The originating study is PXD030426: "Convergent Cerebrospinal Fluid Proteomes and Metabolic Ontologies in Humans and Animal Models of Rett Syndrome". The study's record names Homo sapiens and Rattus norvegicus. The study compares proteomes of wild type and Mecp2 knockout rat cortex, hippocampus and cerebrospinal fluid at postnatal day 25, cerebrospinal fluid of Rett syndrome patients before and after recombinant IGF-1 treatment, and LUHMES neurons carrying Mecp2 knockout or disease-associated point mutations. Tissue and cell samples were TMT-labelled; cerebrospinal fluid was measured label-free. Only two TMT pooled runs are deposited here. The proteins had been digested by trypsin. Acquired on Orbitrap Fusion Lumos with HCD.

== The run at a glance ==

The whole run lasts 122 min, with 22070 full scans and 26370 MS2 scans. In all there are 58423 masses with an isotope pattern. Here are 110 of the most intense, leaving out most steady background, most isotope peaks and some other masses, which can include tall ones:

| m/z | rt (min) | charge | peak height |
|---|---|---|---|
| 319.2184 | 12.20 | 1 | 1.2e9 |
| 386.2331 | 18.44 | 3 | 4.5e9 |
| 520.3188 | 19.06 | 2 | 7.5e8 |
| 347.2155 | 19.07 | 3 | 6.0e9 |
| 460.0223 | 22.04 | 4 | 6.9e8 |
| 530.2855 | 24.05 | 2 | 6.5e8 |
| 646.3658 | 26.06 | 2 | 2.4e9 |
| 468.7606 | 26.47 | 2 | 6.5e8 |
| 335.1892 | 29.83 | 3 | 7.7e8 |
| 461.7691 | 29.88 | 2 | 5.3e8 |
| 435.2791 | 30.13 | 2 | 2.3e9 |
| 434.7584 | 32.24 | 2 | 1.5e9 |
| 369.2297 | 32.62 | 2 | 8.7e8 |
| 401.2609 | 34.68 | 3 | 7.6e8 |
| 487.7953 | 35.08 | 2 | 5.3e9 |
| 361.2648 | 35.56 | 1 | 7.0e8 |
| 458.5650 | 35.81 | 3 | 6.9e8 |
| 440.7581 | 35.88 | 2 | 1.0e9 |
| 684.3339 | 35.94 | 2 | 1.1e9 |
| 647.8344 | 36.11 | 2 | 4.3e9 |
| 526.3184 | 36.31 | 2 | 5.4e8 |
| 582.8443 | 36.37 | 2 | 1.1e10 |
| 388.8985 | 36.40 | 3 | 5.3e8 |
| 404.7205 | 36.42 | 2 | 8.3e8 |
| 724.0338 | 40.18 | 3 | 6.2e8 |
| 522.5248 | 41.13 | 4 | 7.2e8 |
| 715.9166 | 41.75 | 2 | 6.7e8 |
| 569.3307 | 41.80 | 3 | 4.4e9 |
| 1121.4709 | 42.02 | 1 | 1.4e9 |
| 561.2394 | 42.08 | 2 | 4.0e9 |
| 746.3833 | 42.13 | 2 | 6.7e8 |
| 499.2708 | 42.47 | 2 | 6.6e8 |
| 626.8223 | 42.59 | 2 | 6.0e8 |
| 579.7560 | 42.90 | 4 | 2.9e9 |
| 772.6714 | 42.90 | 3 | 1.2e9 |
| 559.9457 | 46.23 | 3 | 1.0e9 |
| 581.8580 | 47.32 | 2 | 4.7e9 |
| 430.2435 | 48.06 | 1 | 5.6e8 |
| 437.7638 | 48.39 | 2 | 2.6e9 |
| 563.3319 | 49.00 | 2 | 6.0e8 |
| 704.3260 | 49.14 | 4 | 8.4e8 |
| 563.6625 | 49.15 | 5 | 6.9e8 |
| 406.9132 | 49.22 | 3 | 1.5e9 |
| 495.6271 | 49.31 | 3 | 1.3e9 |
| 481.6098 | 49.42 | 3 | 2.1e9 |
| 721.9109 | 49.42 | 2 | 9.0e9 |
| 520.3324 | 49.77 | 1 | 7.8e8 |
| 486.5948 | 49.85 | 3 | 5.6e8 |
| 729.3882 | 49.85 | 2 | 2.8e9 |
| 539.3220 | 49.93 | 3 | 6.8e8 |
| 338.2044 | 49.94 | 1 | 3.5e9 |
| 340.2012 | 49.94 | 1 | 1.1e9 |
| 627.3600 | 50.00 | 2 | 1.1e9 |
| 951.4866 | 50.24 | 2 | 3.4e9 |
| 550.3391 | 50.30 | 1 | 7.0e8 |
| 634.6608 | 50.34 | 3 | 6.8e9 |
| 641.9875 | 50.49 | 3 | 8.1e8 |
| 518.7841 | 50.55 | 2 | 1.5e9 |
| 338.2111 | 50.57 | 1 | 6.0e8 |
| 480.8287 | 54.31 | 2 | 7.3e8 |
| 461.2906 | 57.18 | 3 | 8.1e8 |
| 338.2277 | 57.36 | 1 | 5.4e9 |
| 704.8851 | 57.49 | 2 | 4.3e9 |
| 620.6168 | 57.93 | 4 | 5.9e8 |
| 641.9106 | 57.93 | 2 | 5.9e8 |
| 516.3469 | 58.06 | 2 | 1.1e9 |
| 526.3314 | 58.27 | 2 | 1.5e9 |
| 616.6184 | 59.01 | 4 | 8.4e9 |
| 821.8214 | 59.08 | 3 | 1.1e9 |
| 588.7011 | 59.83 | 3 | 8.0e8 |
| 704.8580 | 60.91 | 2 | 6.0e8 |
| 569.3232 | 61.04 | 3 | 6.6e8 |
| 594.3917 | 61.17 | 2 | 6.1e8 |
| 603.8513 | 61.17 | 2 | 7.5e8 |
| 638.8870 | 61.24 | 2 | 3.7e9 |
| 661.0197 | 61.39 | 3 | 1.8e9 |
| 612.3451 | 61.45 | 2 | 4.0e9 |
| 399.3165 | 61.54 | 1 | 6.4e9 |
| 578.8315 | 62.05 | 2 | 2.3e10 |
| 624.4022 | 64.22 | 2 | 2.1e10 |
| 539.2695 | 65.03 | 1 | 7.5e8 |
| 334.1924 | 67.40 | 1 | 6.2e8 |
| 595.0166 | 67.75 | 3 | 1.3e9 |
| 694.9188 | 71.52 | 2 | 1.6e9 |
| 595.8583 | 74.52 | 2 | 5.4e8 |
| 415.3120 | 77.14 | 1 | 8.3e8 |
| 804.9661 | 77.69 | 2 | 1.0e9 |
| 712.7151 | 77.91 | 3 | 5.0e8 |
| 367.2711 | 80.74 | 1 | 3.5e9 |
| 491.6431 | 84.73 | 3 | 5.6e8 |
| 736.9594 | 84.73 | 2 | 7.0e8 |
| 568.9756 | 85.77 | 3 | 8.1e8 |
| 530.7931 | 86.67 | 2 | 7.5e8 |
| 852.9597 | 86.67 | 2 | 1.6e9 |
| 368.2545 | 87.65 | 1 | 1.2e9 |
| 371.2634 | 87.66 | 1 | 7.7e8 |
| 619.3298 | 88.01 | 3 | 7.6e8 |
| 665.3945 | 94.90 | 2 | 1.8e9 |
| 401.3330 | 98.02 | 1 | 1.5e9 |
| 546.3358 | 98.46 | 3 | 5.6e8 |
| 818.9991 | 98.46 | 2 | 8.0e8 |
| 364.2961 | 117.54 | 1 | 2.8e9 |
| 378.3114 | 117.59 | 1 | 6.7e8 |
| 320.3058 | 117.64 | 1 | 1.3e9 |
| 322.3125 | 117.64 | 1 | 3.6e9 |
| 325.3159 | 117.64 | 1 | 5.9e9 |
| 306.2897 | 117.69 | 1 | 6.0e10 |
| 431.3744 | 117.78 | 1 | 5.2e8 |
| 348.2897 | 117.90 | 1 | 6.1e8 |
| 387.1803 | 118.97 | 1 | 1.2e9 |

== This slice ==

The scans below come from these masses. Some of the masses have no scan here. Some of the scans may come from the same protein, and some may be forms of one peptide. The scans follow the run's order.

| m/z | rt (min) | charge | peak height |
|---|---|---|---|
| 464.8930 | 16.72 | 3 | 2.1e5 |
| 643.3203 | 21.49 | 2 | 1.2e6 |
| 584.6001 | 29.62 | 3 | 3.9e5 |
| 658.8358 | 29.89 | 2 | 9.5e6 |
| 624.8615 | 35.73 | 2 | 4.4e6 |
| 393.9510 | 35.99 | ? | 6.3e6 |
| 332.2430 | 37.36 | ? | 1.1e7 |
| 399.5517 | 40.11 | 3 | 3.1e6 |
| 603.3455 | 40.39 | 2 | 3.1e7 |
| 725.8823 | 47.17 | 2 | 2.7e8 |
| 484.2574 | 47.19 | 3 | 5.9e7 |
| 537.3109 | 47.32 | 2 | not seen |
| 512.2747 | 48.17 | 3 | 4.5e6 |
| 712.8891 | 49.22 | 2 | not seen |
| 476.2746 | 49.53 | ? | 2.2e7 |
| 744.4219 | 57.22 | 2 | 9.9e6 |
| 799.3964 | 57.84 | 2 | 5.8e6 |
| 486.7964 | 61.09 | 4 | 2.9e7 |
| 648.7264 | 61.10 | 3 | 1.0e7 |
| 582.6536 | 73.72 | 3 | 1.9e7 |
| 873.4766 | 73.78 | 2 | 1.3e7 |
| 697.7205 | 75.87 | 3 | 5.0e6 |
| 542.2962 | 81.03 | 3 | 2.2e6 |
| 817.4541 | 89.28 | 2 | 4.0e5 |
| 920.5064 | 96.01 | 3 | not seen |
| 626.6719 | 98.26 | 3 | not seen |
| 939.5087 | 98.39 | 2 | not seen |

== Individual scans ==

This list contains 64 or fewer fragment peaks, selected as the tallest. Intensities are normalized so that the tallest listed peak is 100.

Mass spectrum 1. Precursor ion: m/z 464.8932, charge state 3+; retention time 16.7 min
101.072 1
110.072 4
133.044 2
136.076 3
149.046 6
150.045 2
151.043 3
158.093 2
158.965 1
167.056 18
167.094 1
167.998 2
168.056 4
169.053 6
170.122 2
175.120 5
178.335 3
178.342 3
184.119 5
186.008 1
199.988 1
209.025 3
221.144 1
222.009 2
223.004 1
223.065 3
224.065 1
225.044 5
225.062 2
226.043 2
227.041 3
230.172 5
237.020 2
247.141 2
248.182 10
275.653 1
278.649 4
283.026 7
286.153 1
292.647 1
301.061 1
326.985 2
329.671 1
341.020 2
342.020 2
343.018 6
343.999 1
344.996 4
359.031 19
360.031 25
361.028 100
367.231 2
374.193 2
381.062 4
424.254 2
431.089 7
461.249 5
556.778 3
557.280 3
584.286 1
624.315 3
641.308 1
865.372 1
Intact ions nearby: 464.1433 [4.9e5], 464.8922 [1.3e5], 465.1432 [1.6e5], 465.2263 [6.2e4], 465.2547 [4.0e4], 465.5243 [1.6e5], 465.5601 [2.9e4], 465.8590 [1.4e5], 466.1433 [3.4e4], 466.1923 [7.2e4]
Identified fragments:
immonium Q 101.072
immonium H 110.072
immonium C(cam) 133.044
immonium Y 136.076
y(1)-NH3 158.093
y(1) 175.120
b(1)++ 184.119
cleaved tag 230.172
y(2)-NH3 286.153
b(3)++ 292.647
b(1) 367.231
b(2) 424.254
y(4) 461.249
b(3) 584.286
y(5) 624.315
b(4) 641.308
Putative peptide: [TMT6plex]-HGC[Carbamidomethyl]GQYSAQR 90%
Protein: Leukocyte cell-derived chemotaxin-2 (LECT2, O14960, Homo sapiens)

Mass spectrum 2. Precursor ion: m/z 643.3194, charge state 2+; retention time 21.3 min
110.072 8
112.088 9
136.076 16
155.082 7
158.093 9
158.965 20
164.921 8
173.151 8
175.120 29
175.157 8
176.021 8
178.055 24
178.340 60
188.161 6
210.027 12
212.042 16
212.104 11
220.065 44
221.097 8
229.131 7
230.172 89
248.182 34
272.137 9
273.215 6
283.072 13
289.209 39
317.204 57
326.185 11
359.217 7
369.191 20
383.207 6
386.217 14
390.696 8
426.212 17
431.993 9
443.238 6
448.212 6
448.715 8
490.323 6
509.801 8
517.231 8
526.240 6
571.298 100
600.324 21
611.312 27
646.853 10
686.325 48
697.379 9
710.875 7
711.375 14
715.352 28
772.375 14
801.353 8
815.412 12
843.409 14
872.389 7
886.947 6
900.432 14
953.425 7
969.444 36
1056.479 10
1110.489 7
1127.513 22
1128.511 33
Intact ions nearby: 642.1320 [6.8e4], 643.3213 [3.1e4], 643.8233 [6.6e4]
Identified fragments:
immonium R-NH3 112.088
int. GP 155.082
y(1)-NH3 158.093
y(1) 175.120
int. GPG 212.104
cleaved tag 230.172
y(3)-NH3 272.137
a(1) 289.209
b(1) 317.204
y(4)-NH3 369.191
y(4) 386.217
y(5)-NH3 426.212
y(5) 443.238
y(7) 571.298
b(4) 600.324
y(8) 686.325
b(5) 715.352
b(6) 772.375
y(9) 801.353
a(7) 815.412
b(7) 843.409
y(10) 872.389
b(8) 900.432
y(11) 969.444
Putative peptide: [TMT6plex]-SPADDGAGPGGR 99%
Protein: DOMON domain-containing protein FRRS1L (FRRS1L, Q9P0K9, Homo sapiens)

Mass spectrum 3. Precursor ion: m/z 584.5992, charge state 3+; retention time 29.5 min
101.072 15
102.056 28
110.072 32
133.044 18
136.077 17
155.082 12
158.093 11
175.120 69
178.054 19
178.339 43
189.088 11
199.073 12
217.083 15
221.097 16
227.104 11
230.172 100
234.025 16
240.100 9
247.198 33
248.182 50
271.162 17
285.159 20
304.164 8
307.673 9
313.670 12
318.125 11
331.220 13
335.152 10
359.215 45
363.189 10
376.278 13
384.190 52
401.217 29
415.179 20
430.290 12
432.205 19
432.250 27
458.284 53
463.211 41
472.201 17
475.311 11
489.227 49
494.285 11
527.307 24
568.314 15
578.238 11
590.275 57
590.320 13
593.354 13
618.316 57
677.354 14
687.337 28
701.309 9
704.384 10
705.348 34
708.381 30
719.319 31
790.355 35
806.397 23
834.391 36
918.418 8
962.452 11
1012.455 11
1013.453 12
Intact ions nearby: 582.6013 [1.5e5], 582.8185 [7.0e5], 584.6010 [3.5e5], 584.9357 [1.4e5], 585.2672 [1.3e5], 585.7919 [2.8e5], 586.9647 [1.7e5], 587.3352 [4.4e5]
Identified fragments:
immonium Q 101.072
immonium E 102.056
immonium C(cam) 133.044
int. GP 155.082
y(1)-NH3 158.093
y(1) 175.120
int. SE-CO 189.088
int. SE-H2O 199.073
int. SE 217.083
cleaved tag 230.172
y(2)-NH3 318.125
a(1) 331.220
y(2) 335.152
b(1) 359.215
y(3)-NH3 415.179
a(2) 430.290
y(3) 432.205
b(2) 458.284
y(4)-NH3 472.201
y(4) 489.227
y(5) 590.275
a(3) 590.320
b(3) 618.316
a(4) 677.354
b(4)-H2O 687.337
y(6)-H2O 701.309
b(4) 705.348
y(6) 719.319
y(7) 790.355
a(5) 806.397
b(5) 834.391
y(8) 918.418
b(6) 962.452
Putative peptide: [TMT6plex]-EVC[Carbamidomethyl]SEQAETGPC[Carbamidomethyl]R 99%
Protein: Amyloid-beta precursor protein (APP, P05067, Homo sapiens)

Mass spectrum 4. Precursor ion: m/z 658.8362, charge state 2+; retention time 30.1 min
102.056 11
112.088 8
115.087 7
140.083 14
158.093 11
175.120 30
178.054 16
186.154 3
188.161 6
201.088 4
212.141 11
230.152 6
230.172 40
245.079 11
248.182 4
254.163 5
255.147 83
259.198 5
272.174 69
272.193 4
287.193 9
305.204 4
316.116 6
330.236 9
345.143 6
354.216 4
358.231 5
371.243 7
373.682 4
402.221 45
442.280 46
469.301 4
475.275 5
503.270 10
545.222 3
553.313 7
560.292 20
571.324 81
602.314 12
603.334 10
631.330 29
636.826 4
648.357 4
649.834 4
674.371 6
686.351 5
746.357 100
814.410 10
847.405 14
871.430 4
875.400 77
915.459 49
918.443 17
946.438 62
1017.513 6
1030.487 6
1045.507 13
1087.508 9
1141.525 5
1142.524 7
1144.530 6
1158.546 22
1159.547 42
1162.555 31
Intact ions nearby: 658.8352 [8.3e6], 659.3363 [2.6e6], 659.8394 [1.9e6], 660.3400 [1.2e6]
Identified fragments:
immonium E 102.056
immonium R-NH3 112.088
y(1)-NH3 158.093
y(1) 175.120
int. EA 201.088
cleaved tag 230.172
int. DE 245.079
y(2)-H2O 254.163
y(2)-NH3 255.147
a(1) 259.198
y(2) 272.174
b(1) 287.193
int. ADE 316.116
int. DTGA 345.143
y(3)-NH3 354.216
y(3) 371.243
b(2) 402.221
y(4) 442.280
a(3) 475.275
b(3) 503.270
y(5)-H2O 553.313
b(4) 560.292
y(5) 571.324
a(5) 603.334
b(5) 631.330
parent-H2O++ 649.834
y(6) 686.351
b(6) 746.357
y(8) 814.410
a(7) 847.405
b(7) 875.400
y(9) 915.459
a(8) 918.443
b(8) 946.438
a(9) 1017.513
y(10) 1030.487
b(9) 1045.507
Putative peptide: [TMT6plex]-GDTGADEAVPR 99%
Protein: DOMON domain-containing protein FRRS1L (FRRS1L, Q9P0K9, Homo sapiens)

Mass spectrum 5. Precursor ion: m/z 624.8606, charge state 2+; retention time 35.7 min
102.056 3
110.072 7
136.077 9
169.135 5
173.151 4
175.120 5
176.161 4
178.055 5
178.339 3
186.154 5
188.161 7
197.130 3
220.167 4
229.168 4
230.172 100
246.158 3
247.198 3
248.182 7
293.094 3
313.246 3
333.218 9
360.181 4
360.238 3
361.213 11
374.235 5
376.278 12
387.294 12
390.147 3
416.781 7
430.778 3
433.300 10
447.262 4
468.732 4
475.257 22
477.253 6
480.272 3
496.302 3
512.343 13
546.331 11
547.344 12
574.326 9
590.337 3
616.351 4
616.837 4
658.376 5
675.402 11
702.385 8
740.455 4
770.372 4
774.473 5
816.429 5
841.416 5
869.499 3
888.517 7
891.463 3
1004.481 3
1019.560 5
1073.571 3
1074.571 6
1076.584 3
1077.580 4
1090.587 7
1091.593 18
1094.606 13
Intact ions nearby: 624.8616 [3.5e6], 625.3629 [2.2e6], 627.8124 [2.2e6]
Identified fragments:
cleaved tag 230.172
a(1) 333.218
b(1) 361.213
y(1) 376.278
y(2) 433.300
a(2) 447.262
b(2) 475.257
a(3) 546.331
y(3) 547.344
b(3) 574.326
parent-NH3++ 616.351
y(4)-NH3 658.376
y(4) 675.402
b(4) 702.385
y(5) 774.473
b(5) 816.429
y(6) 888.517
Putative peptide: [TMT6plex]-MNVQNGK[TMT6plex] 99%
Protein: Amyloid-beta precursor protein (APP, P05067, Homo sapiens)

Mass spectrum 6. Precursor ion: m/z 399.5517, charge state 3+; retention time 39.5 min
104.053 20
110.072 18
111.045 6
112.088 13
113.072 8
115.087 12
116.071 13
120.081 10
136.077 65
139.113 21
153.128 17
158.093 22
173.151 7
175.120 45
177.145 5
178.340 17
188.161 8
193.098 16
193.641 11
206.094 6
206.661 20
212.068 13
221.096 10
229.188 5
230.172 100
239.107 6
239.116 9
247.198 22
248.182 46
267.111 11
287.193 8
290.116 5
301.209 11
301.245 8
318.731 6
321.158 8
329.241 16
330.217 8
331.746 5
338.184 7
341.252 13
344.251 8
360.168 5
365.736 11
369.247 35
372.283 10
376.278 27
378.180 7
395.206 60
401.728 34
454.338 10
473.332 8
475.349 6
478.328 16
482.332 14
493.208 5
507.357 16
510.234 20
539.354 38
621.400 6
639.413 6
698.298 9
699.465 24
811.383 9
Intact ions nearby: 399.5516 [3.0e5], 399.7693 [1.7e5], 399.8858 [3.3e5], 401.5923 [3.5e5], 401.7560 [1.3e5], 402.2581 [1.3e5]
Identified fragments:
immonium M 104.053
immonium R-NH3 112.088
immonium Y 136.077
y(1)-NH3 158.093
y(1) 175.120
b(1)++ 193.641
cleaved tag 230.172
y(2)-NH3 321.158
y(2) 338.184
y(3)-NH3 378.180
y(3) 395.206
b(5)++ 401.728
b(2)-NH3 482.332
y(4)-NH3 493.208
y(4) 510.234
b(3)-NH3 539.354
y(6) 698.298
y(7) 811.383
Putative peptide: [TMT6plex]-RLGMDGYR 99%
Protein: Lysozyme C (LYZ, P61626, Homo sapiens)

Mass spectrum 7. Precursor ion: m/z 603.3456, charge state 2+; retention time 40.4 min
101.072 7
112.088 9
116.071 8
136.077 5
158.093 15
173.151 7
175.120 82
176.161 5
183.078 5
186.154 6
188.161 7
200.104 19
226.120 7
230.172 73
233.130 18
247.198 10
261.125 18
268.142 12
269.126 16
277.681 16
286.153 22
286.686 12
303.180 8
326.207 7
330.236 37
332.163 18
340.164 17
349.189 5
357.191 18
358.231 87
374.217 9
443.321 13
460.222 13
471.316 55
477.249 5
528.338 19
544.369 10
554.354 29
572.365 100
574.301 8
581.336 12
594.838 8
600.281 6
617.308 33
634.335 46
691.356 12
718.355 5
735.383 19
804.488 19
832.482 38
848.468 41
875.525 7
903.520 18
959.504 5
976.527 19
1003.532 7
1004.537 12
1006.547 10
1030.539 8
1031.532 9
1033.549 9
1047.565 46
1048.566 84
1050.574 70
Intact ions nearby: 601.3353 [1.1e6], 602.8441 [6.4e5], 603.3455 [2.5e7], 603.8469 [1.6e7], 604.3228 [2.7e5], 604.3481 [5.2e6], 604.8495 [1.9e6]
Identified fragments:
immonium Q 101.072
immonium R-NH3 112.088
immonium Y 136.077
y(1)-NH3 158.093
y(1) 175.120
int. AQ 200.104
cleaved tag 230.172
int. PY-CO 233.130
int. PY 261.125
y(2)-NH3 286.153
y(2) 303.180
a(1) 330.236
int. PYA 332.163
y(3)-NH3 357.191
b(1) 358.231
y(3) 374.217
a(2) 443.321
int. PYAQ 460.222
b(2) 471.316
a(3) 544.369
b(3)-H2O 554.354
b(3) 572.365
parent-NH3++ 594.838
y(5)-NH3 617.308
y(5) 634.335
y(6)-NH3 718.355
y(6) 735.383
a(5) 804.488
b(5) 832.482
y(7) 848.468
a(6) 875.525
b(6) 903.520
Putative peptide: [TMT6plex]-QLTPYAQR 99%
Protein: Apolipoprotein A-IV (APOA4, P06727, Homo sapiens)

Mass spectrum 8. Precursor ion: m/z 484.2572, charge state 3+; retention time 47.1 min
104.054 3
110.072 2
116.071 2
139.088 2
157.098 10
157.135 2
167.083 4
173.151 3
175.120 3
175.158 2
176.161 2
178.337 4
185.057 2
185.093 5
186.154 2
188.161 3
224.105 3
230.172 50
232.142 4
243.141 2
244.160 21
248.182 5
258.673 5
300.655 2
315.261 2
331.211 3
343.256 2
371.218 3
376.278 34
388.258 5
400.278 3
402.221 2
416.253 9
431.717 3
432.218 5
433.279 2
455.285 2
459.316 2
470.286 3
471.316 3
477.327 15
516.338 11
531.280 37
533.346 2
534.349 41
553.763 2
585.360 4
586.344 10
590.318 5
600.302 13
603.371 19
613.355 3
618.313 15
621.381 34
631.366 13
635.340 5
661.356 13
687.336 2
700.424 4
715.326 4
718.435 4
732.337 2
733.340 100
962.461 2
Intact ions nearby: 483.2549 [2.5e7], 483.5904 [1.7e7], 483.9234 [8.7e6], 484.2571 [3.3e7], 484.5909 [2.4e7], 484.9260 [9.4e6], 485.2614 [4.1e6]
Identified fragments:
int. PS-CO 157.098
int. PS-H2O 167.083
int. PS 185.093
cleaved tag 230.172
y(3)-H2O++ 258.673
y(1) 376.278
a(1) 388.258
b(1) 416.253
y(2)-H2O 459.316
y(2) 477.327
y(3)-H2O 516.338
b(2) 531.280
y(3) 534.349
a(3) 590.318
b(3)-H2O 600.302
y(4)-H2O 603.371
b(3) 618.313
y(4) 621.381
y(5)-H2O 700.424
b(4)-H2O 715.326
y(5) 718.435
b(4) 733.340
Putative peptide: [TMT6plex]-WDSDPSGTK[TMT6plex] 99%
Protein: Amyloid-beta precursor protein (APP, P05067, Homo sapiens)

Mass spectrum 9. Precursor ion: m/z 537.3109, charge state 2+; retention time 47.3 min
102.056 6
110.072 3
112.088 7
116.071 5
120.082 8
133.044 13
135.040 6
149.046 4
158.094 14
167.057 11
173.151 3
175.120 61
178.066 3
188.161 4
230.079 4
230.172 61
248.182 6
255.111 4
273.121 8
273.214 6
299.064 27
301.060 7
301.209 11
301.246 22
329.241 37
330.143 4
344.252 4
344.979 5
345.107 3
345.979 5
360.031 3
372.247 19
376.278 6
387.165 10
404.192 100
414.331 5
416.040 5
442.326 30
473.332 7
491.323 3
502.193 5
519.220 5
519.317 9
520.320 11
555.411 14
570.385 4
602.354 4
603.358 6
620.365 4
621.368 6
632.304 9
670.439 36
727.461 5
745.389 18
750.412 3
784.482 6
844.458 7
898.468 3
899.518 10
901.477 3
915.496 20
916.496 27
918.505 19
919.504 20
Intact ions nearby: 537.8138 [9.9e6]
Identified fragments:
immonium R-NH3 112.088
y(1)-NH3 158.094
y(1) 175.120
int. DGG 230.079
cleaved tag 230.172
y(2)-NH3 273.121
a(1) 301.246
b(1) 329.241
y(3)-NH3 330.143
int. DGGD 345.107
y(4)-NH3 387.165
y(4) 404.192
a(2) 414.331
b(2) 442.326
y(5)-NH3 502.193
y(5) 519.220
b(3) 555.411
y(6) 632.304
b(4) 670.439
b(5) 727.461
y(7) 745.389
b(6) 784.482
b(7) 899.518
Putative peptide: [TMT6plex]-VILDGGDR 99%
Protein: Inter-alpha-trypsin inhibitor heavy chain H5 (ITIH5, Q86UX2, Homo sapiens)

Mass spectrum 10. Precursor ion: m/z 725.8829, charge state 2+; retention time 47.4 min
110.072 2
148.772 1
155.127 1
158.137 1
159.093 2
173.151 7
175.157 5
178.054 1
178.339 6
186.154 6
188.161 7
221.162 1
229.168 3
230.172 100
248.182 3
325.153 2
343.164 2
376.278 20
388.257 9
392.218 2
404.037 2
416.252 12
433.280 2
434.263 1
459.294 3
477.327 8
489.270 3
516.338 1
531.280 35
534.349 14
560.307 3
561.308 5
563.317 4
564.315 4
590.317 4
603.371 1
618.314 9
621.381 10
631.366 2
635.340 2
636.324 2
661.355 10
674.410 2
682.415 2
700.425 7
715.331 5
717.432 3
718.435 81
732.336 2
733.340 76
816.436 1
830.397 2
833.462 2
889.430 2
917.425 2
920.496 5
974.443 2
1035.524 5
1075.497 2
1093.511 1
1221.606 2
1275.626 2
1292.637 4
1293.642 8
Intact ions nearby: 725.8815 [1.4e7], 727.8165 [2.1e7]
Same neutral mass as scan 8, in a different charge state and at about the same time. The peaks in common include scan 8's b(2), b(3), b(4), y(1), y(2), y(3), y(4) and y(5).
Identified fragments:
immonium W 159.093
cleaved tag 230.172
int. PSGT 343.164
y(1) 376.278
a(1) 388.257
b(1) 416.252
y(2) 477.327
y(3)-H2O 516.338
b(2) 531.280
y(3) 534.349
a(3) 590.317
y(4)-H2O 603.371
b(3) 618.314
y(4) 621.381
y(5)-H2O 700.425
b(4)-H2O 715.331
y(5) 718.435
b(4) 733.340
y(6)-NH3 816.436
b(5) 830.397
y(6) 833.462
a(6) 889.430
b(6) 917.425
y(7) 920.496
b(7) 974.443
y(8) 1035.524
b(8) 1075.497
Putative peptide: [TMT6plex]-WDSDPSGTK[TMT6plex] 99%
Protein: Amyloid-beta precursor protein (APP, P05067, Homo sapiens)

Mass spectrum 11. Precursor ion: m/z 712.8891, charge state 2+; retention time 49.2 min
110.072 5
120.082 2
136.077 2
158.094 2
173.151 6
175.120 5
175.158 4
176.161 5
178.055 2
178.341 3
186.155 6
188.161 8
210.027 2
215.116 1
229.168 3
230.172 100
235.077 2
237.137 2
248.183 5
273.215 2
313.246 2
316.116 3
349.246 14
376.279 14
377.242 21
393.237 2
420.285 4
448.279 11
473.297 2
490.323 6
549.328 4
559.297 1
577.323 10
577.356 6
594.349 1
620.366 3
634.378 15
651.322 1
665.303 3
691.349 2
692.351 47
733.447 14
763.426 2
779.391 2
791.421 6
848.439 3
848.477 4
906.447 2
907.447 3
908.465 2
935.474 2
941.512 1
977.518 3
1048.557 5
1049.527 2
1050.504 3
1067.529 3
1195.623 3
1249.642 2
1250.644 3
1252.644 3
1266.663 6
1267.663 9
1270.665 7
Identified fragments:
immonium F 120.082
cleaved tag 230.172
int. AED 316.116
a(1) 349.246
y(1) 376.279
b(1) 377.242
a(2) 420.285
b(2) 448.279
y(2)-NH3 473.297
y(2) 490.323
a(3) 549.328
b(3) 577.323
y(3) 577.356
y(4) 634.378
b(4) 692.351
y(5) 733.447
a(5) 763.426
b(5) 791.421
b(6) 848.439
y(6) 848.477
b(7) 935.474
y(7) 977.518
y(8) 1048.557
b(8) 1049.527
Putative peptide: [TMT6plex]-FAEDVGSNK[TMT6plex] 90%
Protein: Amyloid-beta precursor protein (APP, P05067, Homo sapiens)

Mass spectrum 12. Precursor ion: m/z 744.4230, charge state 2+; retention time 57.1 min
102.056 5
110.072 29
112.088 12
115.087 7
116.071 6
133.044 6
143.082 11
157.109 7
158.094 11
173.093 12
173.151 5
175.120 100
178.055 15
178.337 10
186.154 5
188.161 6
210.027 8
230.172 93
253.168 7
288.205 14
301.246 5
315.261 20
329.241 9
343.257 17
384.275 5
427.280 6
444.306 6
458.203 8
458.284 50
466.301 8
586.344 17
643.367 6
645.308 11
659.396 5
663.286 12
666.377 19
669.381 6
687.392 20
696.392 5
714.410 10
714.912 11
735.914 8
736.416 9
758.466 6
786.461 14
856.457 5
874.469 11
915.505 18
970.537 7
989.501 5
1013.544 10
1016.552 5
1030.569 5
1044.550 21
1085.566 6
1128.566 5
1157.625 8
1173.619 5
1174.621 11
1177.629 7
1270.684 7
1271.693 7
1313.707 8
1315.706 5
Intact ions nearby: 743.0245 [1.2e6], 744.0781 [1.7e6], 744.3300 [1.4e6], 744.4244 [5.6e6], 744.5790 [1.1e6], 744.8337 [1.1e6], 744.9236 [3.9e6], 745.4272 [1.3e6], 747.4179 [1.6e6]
Identified fragments:
immonium E 102.056
immonium R-NH3 112.088
y(1)-H2O 157.109
y(1)-NH3 158.094
y(1) 175.120
cleaved tag 230.172
a(1) 315.261
b(1) 343.257
y(3)-NH3 427.280
y(3) 444.306
b(2) 458.284
b(3) 586.344
a(4) 659.396
b(4)-H2O 669.381
b(4) 687.392
parent-NH3++ 735.914
parent-NH3++ iso1 736.416
a(5) 758.466
b(5) 786.461
b(6) 915.505
y(8)-NH3 1013.544
a(7) 1016.552
y(8) 1030.569
b(7) 1044.550
y(9)-NH3 1128.566
b(8) 1157.625
Putative peptide: [TMT6plex]-IDQTVEELRR 99%
Protein: Apolipoprotein A-IV (APOA4, P06727, Homo sapiens)

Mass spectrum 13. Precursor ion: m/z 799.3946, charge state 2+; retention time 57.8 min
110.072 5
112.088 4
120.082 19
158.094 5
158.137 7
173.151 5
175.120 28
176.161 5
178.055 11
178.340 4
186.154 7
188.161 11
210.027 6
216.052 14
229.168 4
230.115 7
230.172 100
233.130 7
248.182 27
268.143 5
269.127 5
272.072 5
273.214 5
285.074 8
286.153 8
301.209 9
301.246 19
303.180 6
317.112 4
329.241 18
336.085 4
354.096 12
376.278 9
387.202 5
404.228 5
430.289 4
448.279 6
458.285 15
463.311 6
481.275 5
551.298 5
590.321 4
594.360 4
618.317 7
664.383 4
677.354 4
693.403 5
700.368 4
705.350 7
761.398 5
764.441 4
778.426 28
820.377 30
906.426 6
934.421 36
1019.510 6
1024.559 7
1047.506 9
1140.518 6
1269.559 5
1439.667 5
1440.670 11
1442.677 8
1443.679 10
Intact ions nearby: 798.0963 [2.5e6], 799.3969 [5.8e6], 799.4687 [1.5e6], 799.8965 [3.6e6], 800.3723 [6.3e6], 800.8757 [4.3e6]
Identified fragments:
immonium R-NH3 112.088
immonium F 120.082
y(1)-NH3 158.094
y(1) 175.120
int. TQ 230.115
cleaved tag 230.172
y(2)-NH3 286.153
a(1) 301.246
y(2) 303.180
int. SDN 317.112
b(1) 329.241
y(3)-NH3 387.202
y(3) 404.228
a(2) 430.289
b(2) 458.285
y(4) 551.298
a(3) 590.321
b(3) 618.317
y(5) 664.383
a(4) 677.354
b(4) 705.350
y(6)-NH3 761.398
y(6) 778.426
b(5) 820.377
a(6) 906.426
b(6) 934.421
a(7) 1019.510
b(7) 1047.506
y(9) 1140.518
y(10) 1269.559
Putative peptide: [TMT6plex]-VEC[Carbamidomethyl]SDNLFTQR 99%
Protein: Isoform 2 of Mannan-binding lectin serine protease 1 (MASP1, P48740-2, Homo sapiens) (or a close relative)

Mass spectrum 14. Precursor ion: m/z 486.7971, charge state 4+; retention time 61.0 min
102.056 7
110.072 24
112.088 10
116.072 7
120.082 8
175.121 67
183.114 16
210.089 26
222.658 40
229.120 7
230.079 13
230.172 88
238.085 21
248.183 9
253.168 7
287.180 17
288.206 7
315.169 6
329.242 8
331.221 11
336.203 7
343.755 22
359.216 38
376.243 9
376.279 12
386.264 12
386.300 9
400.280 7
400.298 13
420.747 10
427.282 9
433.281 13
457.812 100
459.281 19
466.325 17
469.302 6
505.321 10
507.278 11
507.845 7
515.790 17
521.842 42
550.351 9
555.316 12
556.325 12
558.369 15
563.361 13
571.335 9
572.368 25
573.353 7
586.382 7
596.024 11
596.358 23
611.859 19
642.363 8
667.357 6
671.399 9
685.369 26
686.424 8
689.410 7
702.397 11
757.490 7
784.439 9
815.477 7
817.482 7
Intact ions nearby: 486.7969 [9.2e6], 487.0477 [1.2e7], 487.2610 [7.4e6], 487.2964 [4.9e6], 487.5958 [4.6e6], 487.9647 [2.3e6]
Identified fragments:
immonium E 102.056
immonium R-NH3 112.088
y(1) 175.121
y(3)++ 222.658
int. ID 229.120
cleaved tag 230.172
y(4)++ 287.180
b(1) 329.242
y(2) 331.221
b(2)++ 343.755
b(3)++ 400.298
y(3)-NH3 427.282
b(4)++ 457.812
y(8)-NH3++ 507.278
y(8)++ 515.790
b(5)++ 521.842
y(4)-NH3 556.325
b(6)-H2O++ 563.361
b(6)++ 572.368
y(4) 573.353
int. K[TMT6plex]ID 586.382
y(5)-NH3 685.369
b(8)++ 686.424
y(5) 702.397
y(6)-NH3 784.439
Putative peptide: [TMT6plex]-VK[TMT6plex]IDQTVEELRR 99%
Protein: Apolipoprotein A-IV (APOA4, P06727, Homo sapiens)

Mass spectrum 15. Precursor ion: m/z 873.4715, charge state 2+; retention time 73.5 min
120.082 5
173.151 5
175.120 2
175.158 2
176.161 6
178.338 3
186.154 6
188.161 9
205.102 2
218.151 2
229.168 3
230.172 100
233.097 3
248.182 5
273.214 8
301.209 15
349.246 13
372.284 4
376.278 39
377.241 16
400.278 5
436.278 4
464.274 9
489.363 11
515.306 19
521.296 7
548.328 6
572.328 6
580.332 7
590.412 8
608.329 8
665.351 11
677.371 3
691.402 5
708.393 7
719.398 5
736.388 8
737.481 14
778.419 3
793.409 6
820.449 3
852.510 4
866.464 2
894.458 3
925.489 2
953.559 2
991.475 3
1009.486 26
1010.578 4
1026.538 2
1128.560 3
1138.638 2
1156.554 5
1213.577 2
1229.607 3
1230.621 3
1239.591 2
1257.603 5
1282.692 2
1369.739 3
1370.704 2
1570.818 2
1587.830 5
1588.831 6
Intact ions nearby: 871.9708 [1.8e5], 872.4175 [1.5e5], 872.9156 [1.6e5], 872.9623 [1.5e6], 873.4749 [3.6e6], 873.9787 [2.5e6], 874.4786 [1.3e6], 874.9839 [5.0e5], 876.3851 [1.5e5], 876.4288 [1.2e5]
Identified fragments:
immonium F 120.082
cleaved tag 230.172
a(1) 349.246
y(1) 376.278
b(1) 377.241
a(2) 436.278
b(2) 464.274
y(2) 489.363
b(3) 521.296
a(4) 580.332
y(3) 590.412
b(4) 608.329
b(5) 665.351
a(6) 708.393
b(6) 736.388
y(4) 737.481
b(7) 793.409
y(5) 852.510
a(8) 866.464
b(8) 894.458
y(6) 953.559
b(9)-H2O 991.475
b(9) 1009.486
y(7) 1010.578
a(10) 1128.560
y(9) 1138.638
b(10) 1156.554
a(11) 1229.607
b(11)-H2O 1239.591
b(11) 1257.603
y(11) 1282.692
Putative peptide: [TMT6plex]-FSGSGAGTDFTLK[TMT6plex] 90%
Protein: Probable non-functional immunoglobulin kappa variable 2D-24 (IGKV2D-24, A0A075B6R9, Homo sapiens) (or a close relative)
Probable co-eluting peptide: [TMT6plex]-AVDGFTFTEGDK[TMT6plex] (2+, m/z 872.96): b(2) 400.278, b(3) 515.306, y(3) 548.328, b(4) 572.328, y(4) 677.371, b(5) 719.398, y(5) 778.419, b(6) 820.449, y(6) 925.489, y(7) 1026.538, y(9) 1230.621

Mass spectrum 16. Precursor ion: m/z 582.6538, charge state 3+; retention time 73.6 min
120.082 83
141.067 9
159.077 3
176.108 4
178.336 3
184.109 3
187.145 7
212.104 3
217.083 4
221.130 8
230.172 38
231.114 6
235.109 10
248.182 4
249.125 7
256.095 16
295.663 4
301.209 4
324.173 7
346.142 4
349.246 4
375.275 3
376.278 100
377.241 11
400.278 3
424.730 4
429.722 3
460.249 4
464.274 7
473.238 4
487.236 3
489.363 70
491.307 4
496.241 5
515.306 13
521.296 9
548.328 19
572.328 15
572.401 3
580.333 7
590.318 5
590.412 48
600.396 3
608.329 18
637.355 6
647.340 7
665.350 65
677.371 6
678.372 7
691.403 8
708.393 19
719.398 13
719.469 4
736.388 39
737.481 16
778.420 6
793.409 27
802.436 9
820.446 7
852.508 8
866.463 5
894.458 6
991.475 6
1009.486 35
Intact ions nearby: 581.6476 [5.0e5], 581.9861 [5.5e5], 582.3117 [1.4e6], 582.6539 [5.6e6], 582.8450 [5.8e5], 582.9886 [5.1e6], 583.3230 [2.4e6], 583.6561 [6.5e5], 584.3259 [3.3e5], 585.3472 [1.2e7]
Same neutral mass as scan 15, in a different charge state and at about the same time. Shared peaks include scan 15's b(7), b(8), b(9), y(1), y(2), y(3), y(4) and y(5).
Identified fragments:
immonium F 120.082
int. GT-H2O 141.067
int. GT 159.077
int. TD 217.083
int. FT-CO 221.130
cleaved tag 230.172
int. FT-H2O 231.114
int. FT 249.125
a(1) 349.246
y(1) 376.278
b(1) 377.241
b(2) 464.274
y(2) 489.363
b(3) 521.296
y(3)-H2O 572.401
a(4) 580.333
b(4)-H2O 590.318
y(3) 590.412
b(4) 608.329
a(5) 637.355
b(5)-H2O 647.340
b(5) 665.350
a(6) 708.393
y(4)-H2O 719.469
b(6) 736.388
y(4) 737.481
b(7) 793.409
y(5) 852.508
a(8) 866.463
b(8) 894.458
b(9)-H2O 991.475
b(9) 1009.486
Putative peptide: [TMT6plex]-FSGSGAGTDFTLK[TMT6plex] 99%
Protein: Probable non-functional immunoglobulin kappa variable 2D-24 (IGKV2D-24, A0A075B6R9, Homo sapiens) (or a close relative)
Probable co-eluting peptide: [TMT6plex]-AVDGFTFTEGDK[TMT6plex] (3+, m/z 582.31): b(2) 400.278, y(2) 491.307, b(3) 515.306, y(3) 548.328, b(4) 572.328, y(4) 677.371, b(5) 719.398, y(5) 778.420, b(6) 820.446

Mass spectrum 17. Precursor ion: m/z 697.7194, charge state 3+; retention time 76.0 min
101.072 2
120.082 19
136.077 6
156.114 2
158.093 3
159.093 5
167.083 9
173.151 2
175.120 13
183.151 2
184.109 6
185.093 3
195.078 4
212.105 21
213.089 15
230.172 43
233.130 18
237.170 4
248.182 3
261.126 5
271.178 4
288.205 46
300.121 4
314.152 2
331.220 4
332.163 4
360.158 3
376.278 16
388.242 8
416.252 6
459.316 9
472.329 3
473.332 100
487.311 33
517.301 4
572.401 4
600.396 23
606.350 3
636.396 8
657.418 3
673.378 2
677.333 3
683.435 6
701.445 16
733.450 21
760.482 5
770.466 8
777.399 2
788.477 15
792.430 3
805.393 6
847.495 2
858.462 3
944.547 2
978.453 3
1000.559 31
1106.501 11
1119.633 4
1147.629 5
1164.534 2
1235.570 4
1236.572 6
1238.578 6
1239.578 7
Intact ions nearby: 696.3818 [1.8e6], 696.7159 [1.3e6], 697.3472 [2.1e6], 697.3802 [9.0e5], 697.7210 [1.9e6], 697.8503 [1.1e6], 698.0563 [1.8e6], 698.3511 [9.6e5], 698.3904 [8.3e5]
Identified fragments:
immonium F 120.082
immonium Y 136.077
int. SP-H2O 167.083
int. PN-CO 184.109
int. SP 185.093
int. PN 212.105
int. PD 213.089
cleaved tag 230.172
int. PY-CO 233.130
y(2)++ 237.170
int. PY 261.126
int. SPD 300.121
b(1) 331.220
int. PDF 360.158
y(1) 376.278
b(2) 388.242
a(3) 459.316
y(2) 473.332
b(3) 487.311
a(4) 572.401
b(4) 600.396
y(3) 636.396
b(5)-H2O 683.435
b(5) 701.445
y(4) 733.450
a(6) 760.482
b(6)-H2O 770.466
b(6) 788.477
y(5) 847.495
y(6) 944.547
b(8) 1000.559
a(9) 1119.633
b(9) 1147.629
Putative peptide: [TMT6plex]-TGVITSPDFPNPYPK[TMT6plex] 99%
Protein: Isoform 2 of Mannan-binding lectin serine protease 1 (MASP1, P48740-2, Homo sapiens) (or a close relative)

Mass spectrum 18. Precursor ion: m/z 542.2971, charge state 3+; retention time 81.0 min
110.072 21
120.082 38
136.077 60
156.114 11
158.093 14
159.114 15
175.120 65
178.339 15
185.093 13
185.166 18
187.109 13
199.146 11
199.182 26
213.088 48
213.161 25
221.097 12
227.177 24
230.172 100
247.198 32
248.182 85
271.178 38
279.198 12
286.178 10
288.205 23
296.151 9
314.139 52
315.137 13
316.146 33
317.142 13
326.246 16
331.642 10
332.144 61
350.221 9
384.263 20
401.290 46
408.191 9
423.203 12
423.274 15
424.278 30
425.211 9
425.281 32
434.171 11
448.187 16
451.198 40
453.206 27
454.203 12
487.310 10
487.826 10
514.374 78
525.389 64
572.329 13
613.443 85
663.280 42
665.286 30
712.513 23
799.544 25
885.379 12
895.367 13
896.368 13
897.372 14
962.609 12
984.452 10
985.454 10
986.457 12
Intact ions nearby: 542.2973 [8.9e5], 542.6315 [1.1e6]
Identified fragments: no assignments
Putative peptide: unassigned

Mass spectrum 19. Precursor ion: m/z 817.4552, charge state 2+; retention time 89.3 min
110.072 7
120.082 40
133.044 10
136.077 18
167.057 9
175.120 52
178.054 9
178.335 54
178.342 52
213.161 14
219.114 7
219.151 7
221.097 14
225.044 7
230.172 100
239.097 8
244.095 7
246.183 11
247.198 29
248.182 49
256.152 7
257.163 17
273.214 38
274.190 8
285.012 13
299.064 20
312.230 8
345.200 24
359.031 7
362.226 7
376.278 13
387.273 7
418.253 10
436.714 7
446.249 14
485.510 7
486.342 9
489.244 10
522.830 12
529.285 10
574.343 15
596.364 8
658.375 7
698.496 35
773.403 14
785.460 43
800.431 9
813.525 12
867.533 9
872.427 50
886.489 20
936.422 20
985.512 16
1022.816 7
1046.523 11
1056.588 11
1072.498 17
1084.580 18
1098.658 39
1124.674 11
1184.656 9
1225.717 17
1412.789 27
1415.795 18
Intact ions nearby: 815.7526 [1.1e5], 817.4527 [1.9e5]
Identified fragments:
y(1) 175.120
cleaved tag 230.172
y(2)-NH3 257.163
y(2) 274.190
b(1) 345.200
y(3) 387.273
a(2) 418.253
b(2) 446.249
y(4) 486.342
b(3)-CH4SO 529.285
y(6) 698.496
parent-CH4SO++ 785.460
y(7) 813.525
b(6)-CH4SO 872.427
b(6) 936.422
b(7)-CH4SO 985.512
b(8)-CH4SO 1084.580
y(10)-CH4SO 1124.674
y(11)-CH4SO 1225.717
Putative peptide: [TMT6plex]-DTM[Oxidation]VEDLVVLVR 99%
Protein: Complement component C8 beta chain (C8B, P07358, Homo sapiens)

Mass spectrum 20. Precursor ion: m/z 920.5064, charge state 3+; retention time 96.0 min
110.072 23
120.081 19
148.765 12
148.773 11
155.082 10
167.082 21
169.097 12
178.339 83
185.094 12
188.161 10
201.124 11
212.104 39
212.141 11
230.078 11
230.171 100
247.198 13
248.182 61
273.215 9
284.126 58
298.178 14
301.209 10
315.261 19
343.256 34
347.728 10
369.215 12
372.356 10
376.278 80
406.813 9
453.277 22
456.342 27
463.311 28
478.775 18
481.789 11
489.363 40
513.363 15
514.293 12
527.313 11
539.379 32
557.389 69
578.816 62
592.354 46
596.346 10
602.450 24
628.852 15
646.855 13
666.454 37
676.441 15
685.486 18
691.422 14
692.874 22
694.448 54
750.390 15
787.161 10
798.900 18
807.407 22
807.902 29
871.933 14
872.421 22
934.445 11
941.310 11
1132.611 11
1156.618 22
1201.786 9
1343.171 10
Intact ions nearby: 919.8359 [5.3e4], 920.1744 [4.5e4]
Identified fragments: no assignments
Putative peptide: no reliable match

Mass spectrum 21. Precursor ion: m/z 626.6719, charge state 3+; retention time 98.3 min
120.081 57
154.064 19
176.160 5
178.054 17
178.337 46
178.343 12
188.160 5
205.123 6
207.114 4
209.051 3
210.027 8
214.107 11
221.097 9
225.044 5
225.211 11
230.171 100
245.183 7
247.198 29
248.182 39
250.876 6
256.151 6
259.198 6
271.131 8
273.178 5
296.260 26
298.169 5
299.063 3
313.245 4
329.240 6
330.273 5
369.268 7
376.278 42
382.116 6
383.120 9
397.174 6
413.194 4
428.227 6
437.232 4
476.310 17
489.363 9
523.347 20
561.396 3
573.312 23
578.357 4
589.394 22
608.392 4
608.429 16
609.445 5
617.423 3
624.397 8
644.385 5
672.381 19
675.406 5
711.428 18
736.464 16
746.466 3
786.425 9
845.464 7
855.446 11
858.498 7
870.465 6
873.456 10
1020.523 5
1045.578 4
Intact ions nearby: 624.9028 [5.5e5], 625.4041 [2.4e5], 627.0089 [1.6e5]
Identified fragments:
immonium F 120.081
cleaved tag 230.171
y(1) 376.278
b(5)-H2O++ 428.227
b(5)++ 437.232
y(2) 523.347
b(2) 573.312
y(3) 624.397
a(3) 644.385
b(3) 672.381
y(4) 711.428
b(4) 786.425
a(5) 845.464
b(5)-H2O 855.446
y(5) 858.498
b(5) 873.456
b(6) 1020.523
Putative peptide: [TMT6plex]-DK[Succinyl]VNSFFSTFK[TMT6plex] 90%
Protein: Apolipoprotein A-IV (APOA4, P06727, Homo sapiens)

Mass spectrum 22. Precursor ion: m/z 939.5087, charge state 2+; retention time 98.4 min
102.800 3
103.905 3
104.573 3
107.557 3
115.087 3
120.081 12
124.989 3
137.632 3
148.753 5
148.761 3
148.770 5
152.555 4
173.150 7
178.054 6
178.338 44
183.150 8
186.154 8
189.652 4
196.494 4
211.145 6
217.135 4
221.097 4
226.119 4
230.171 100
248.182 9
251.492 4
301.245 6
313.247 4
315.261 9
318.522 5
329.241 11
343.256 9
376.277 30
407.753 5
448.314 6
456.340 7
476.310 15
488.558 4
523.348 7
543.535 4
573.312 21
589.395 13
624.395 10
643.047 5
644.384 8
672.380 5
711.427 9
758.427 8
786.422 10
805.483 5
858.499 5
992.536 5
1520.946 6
The same neutral mass as scan 21, at another charge and at about the same time. Recurring here: that scan's b(2), b(3), b(4), y(1), y(2), y(3), y(4) and y(5).
Identified fragments:
immonium F 120.081
cleaved tag 230.171
y(1) 376.277
y(2) 523.348
b(2) 573.312
y(3) 624.395
a(3) 644.384
b(3) 672.380
y(4) 711.427
a(4) 758.427
b(4) 786.422
y(5) 858.499
Putative peptide: [TMT6plex]-DK[Succinyl]VNSFFSTFK[TMT6plex] 85%
Protein: Apolipoprotein A-IV (APOA4, P06727, Homo sapiens)

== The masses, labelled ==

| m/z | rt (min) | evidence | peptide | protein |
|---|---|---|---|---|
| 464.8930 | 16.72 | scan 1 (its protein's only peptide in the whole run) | [TMT6plex]-HGC[Carbamidomethyl]GQYSAQR | LECT2 (rests on one peptide) |
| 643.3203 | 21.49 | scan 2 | [TMT6plex]-SPADDGAGPGGR | FRRS1L |
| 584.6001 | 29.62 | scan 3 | [TMT6plex]-EVC[Carbamidomethyl]SEQAETGPC[Carbamidomethyl]R | APP |
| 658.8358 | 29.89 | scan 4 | [TMT6plex]-GDTGADEAVPR | FRRS1L |
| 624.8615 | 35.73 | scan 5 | [TMT6plex]-MNVQNGK[TMT6plex] | APP |
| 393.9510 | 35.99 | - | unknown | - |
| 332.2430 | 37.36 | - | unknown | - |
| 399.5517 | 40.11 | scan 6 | [TMT6plex]-RLGMDGYR | LYZ |
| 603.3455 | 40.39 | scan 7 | [TMT6plex]-QLTPYAQR | APOA4 |
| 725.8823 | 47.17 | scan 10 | [TMT6plex]-WDSDPSGTK[TMT6plex] | APP |
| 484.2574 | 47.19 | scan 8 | [TMT6plex]-WDSDPSGTK[TMT6plex] | APP |
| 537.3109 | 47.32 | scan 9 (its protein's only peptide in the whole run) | [TMT6plex]-VILDGGDR | ITIH5 (rests on one peptide) |
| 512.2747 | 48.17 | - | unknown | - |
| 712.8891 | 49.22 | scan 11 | [TMT6plex]-FAEDVGSNK[TMT6plex] | APP |
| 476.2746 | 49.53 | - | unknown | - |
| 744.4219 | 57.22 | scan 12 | [TMT6plex]-IDQTVEELRR | APOA4 |
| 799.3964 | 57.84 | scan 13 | [TMT6plex]-VEC[Carbamidomethyl]SDNLFTQR | MASP1 (or a close relative) |
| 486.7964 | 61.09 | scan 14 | [TMT6plex]-VK[TMT6plex]IDQTVEELRR | APOA4 |
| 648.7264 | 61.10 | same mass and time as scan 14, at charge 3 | [TMT6plex]-VK[TMT6plex]IDQTVEELRR | APOA4 |
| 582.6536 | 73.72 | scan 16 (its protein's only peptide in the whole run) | [TMT6plex]-FSGSGAGTDFTLK[TMT6plex] | IGKV2D-24 (or a close relative) (rests on one peptide) |
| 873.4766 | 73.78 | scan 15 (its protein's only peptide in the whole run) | [TMT6plex]-FSGSGAGTDFTLK[TMT6plex] | IGKV2D-24 (or a close relative) (rests on one peptide) |
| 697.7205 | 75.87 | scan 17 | [TMT6plex]-TGVITSPDFPNPYPK[TMT6plex] | MASP1 (or a close relative) |
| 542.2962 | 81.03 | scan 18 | unknown | - |
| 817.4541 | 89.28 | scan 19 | [TMT6plex]-DTM[Oxidation]VEDLVVLVR | C8B |
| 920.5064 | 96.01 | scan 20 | unknown | - |
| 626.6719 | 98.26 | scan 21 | [TMT6plex]-DK[Succinyl]VNSFFSTFK[TMT6plex] | APOA4 |
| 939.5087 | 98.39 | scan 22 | [TMT6plex]-DK[Succinyl]VNSFFSTFK[TMT6plex] | APOA4 |

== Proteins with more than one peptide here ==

- Scans 2 and 4: 2 peptides of DOMON domain-containing protein FRRS1L (FRRS1L, Q9P0K9, Homo sapiens). These scans cover residues 29-40 and 48-58 of its 293 residues.
- Scans 3, 5, 8, 10 and 11: 4 peptides of Amyloid-beta precursor protein (APP, P05067, Homo sapiens). These scans cover residues 45-60, 289-301 and 691-699 of its 770 residues.
- Scans 7, 12, 14, 21 and 22: 4 peptides of Apolipoprotein A-IV (APOA4, P06727, Homo sapiens). These scans cover residues 156-163, 210-221 and 349-359 of its 396 residues.
- Scans 13 and 17: 2 peptides of Isoform 2 of Mannan-binding lectin serine protease 1 (MASP1, P48740-2, Homo sapiens). These scans cover residues 183-208 of its 728 residues. Each could also come from a close relative.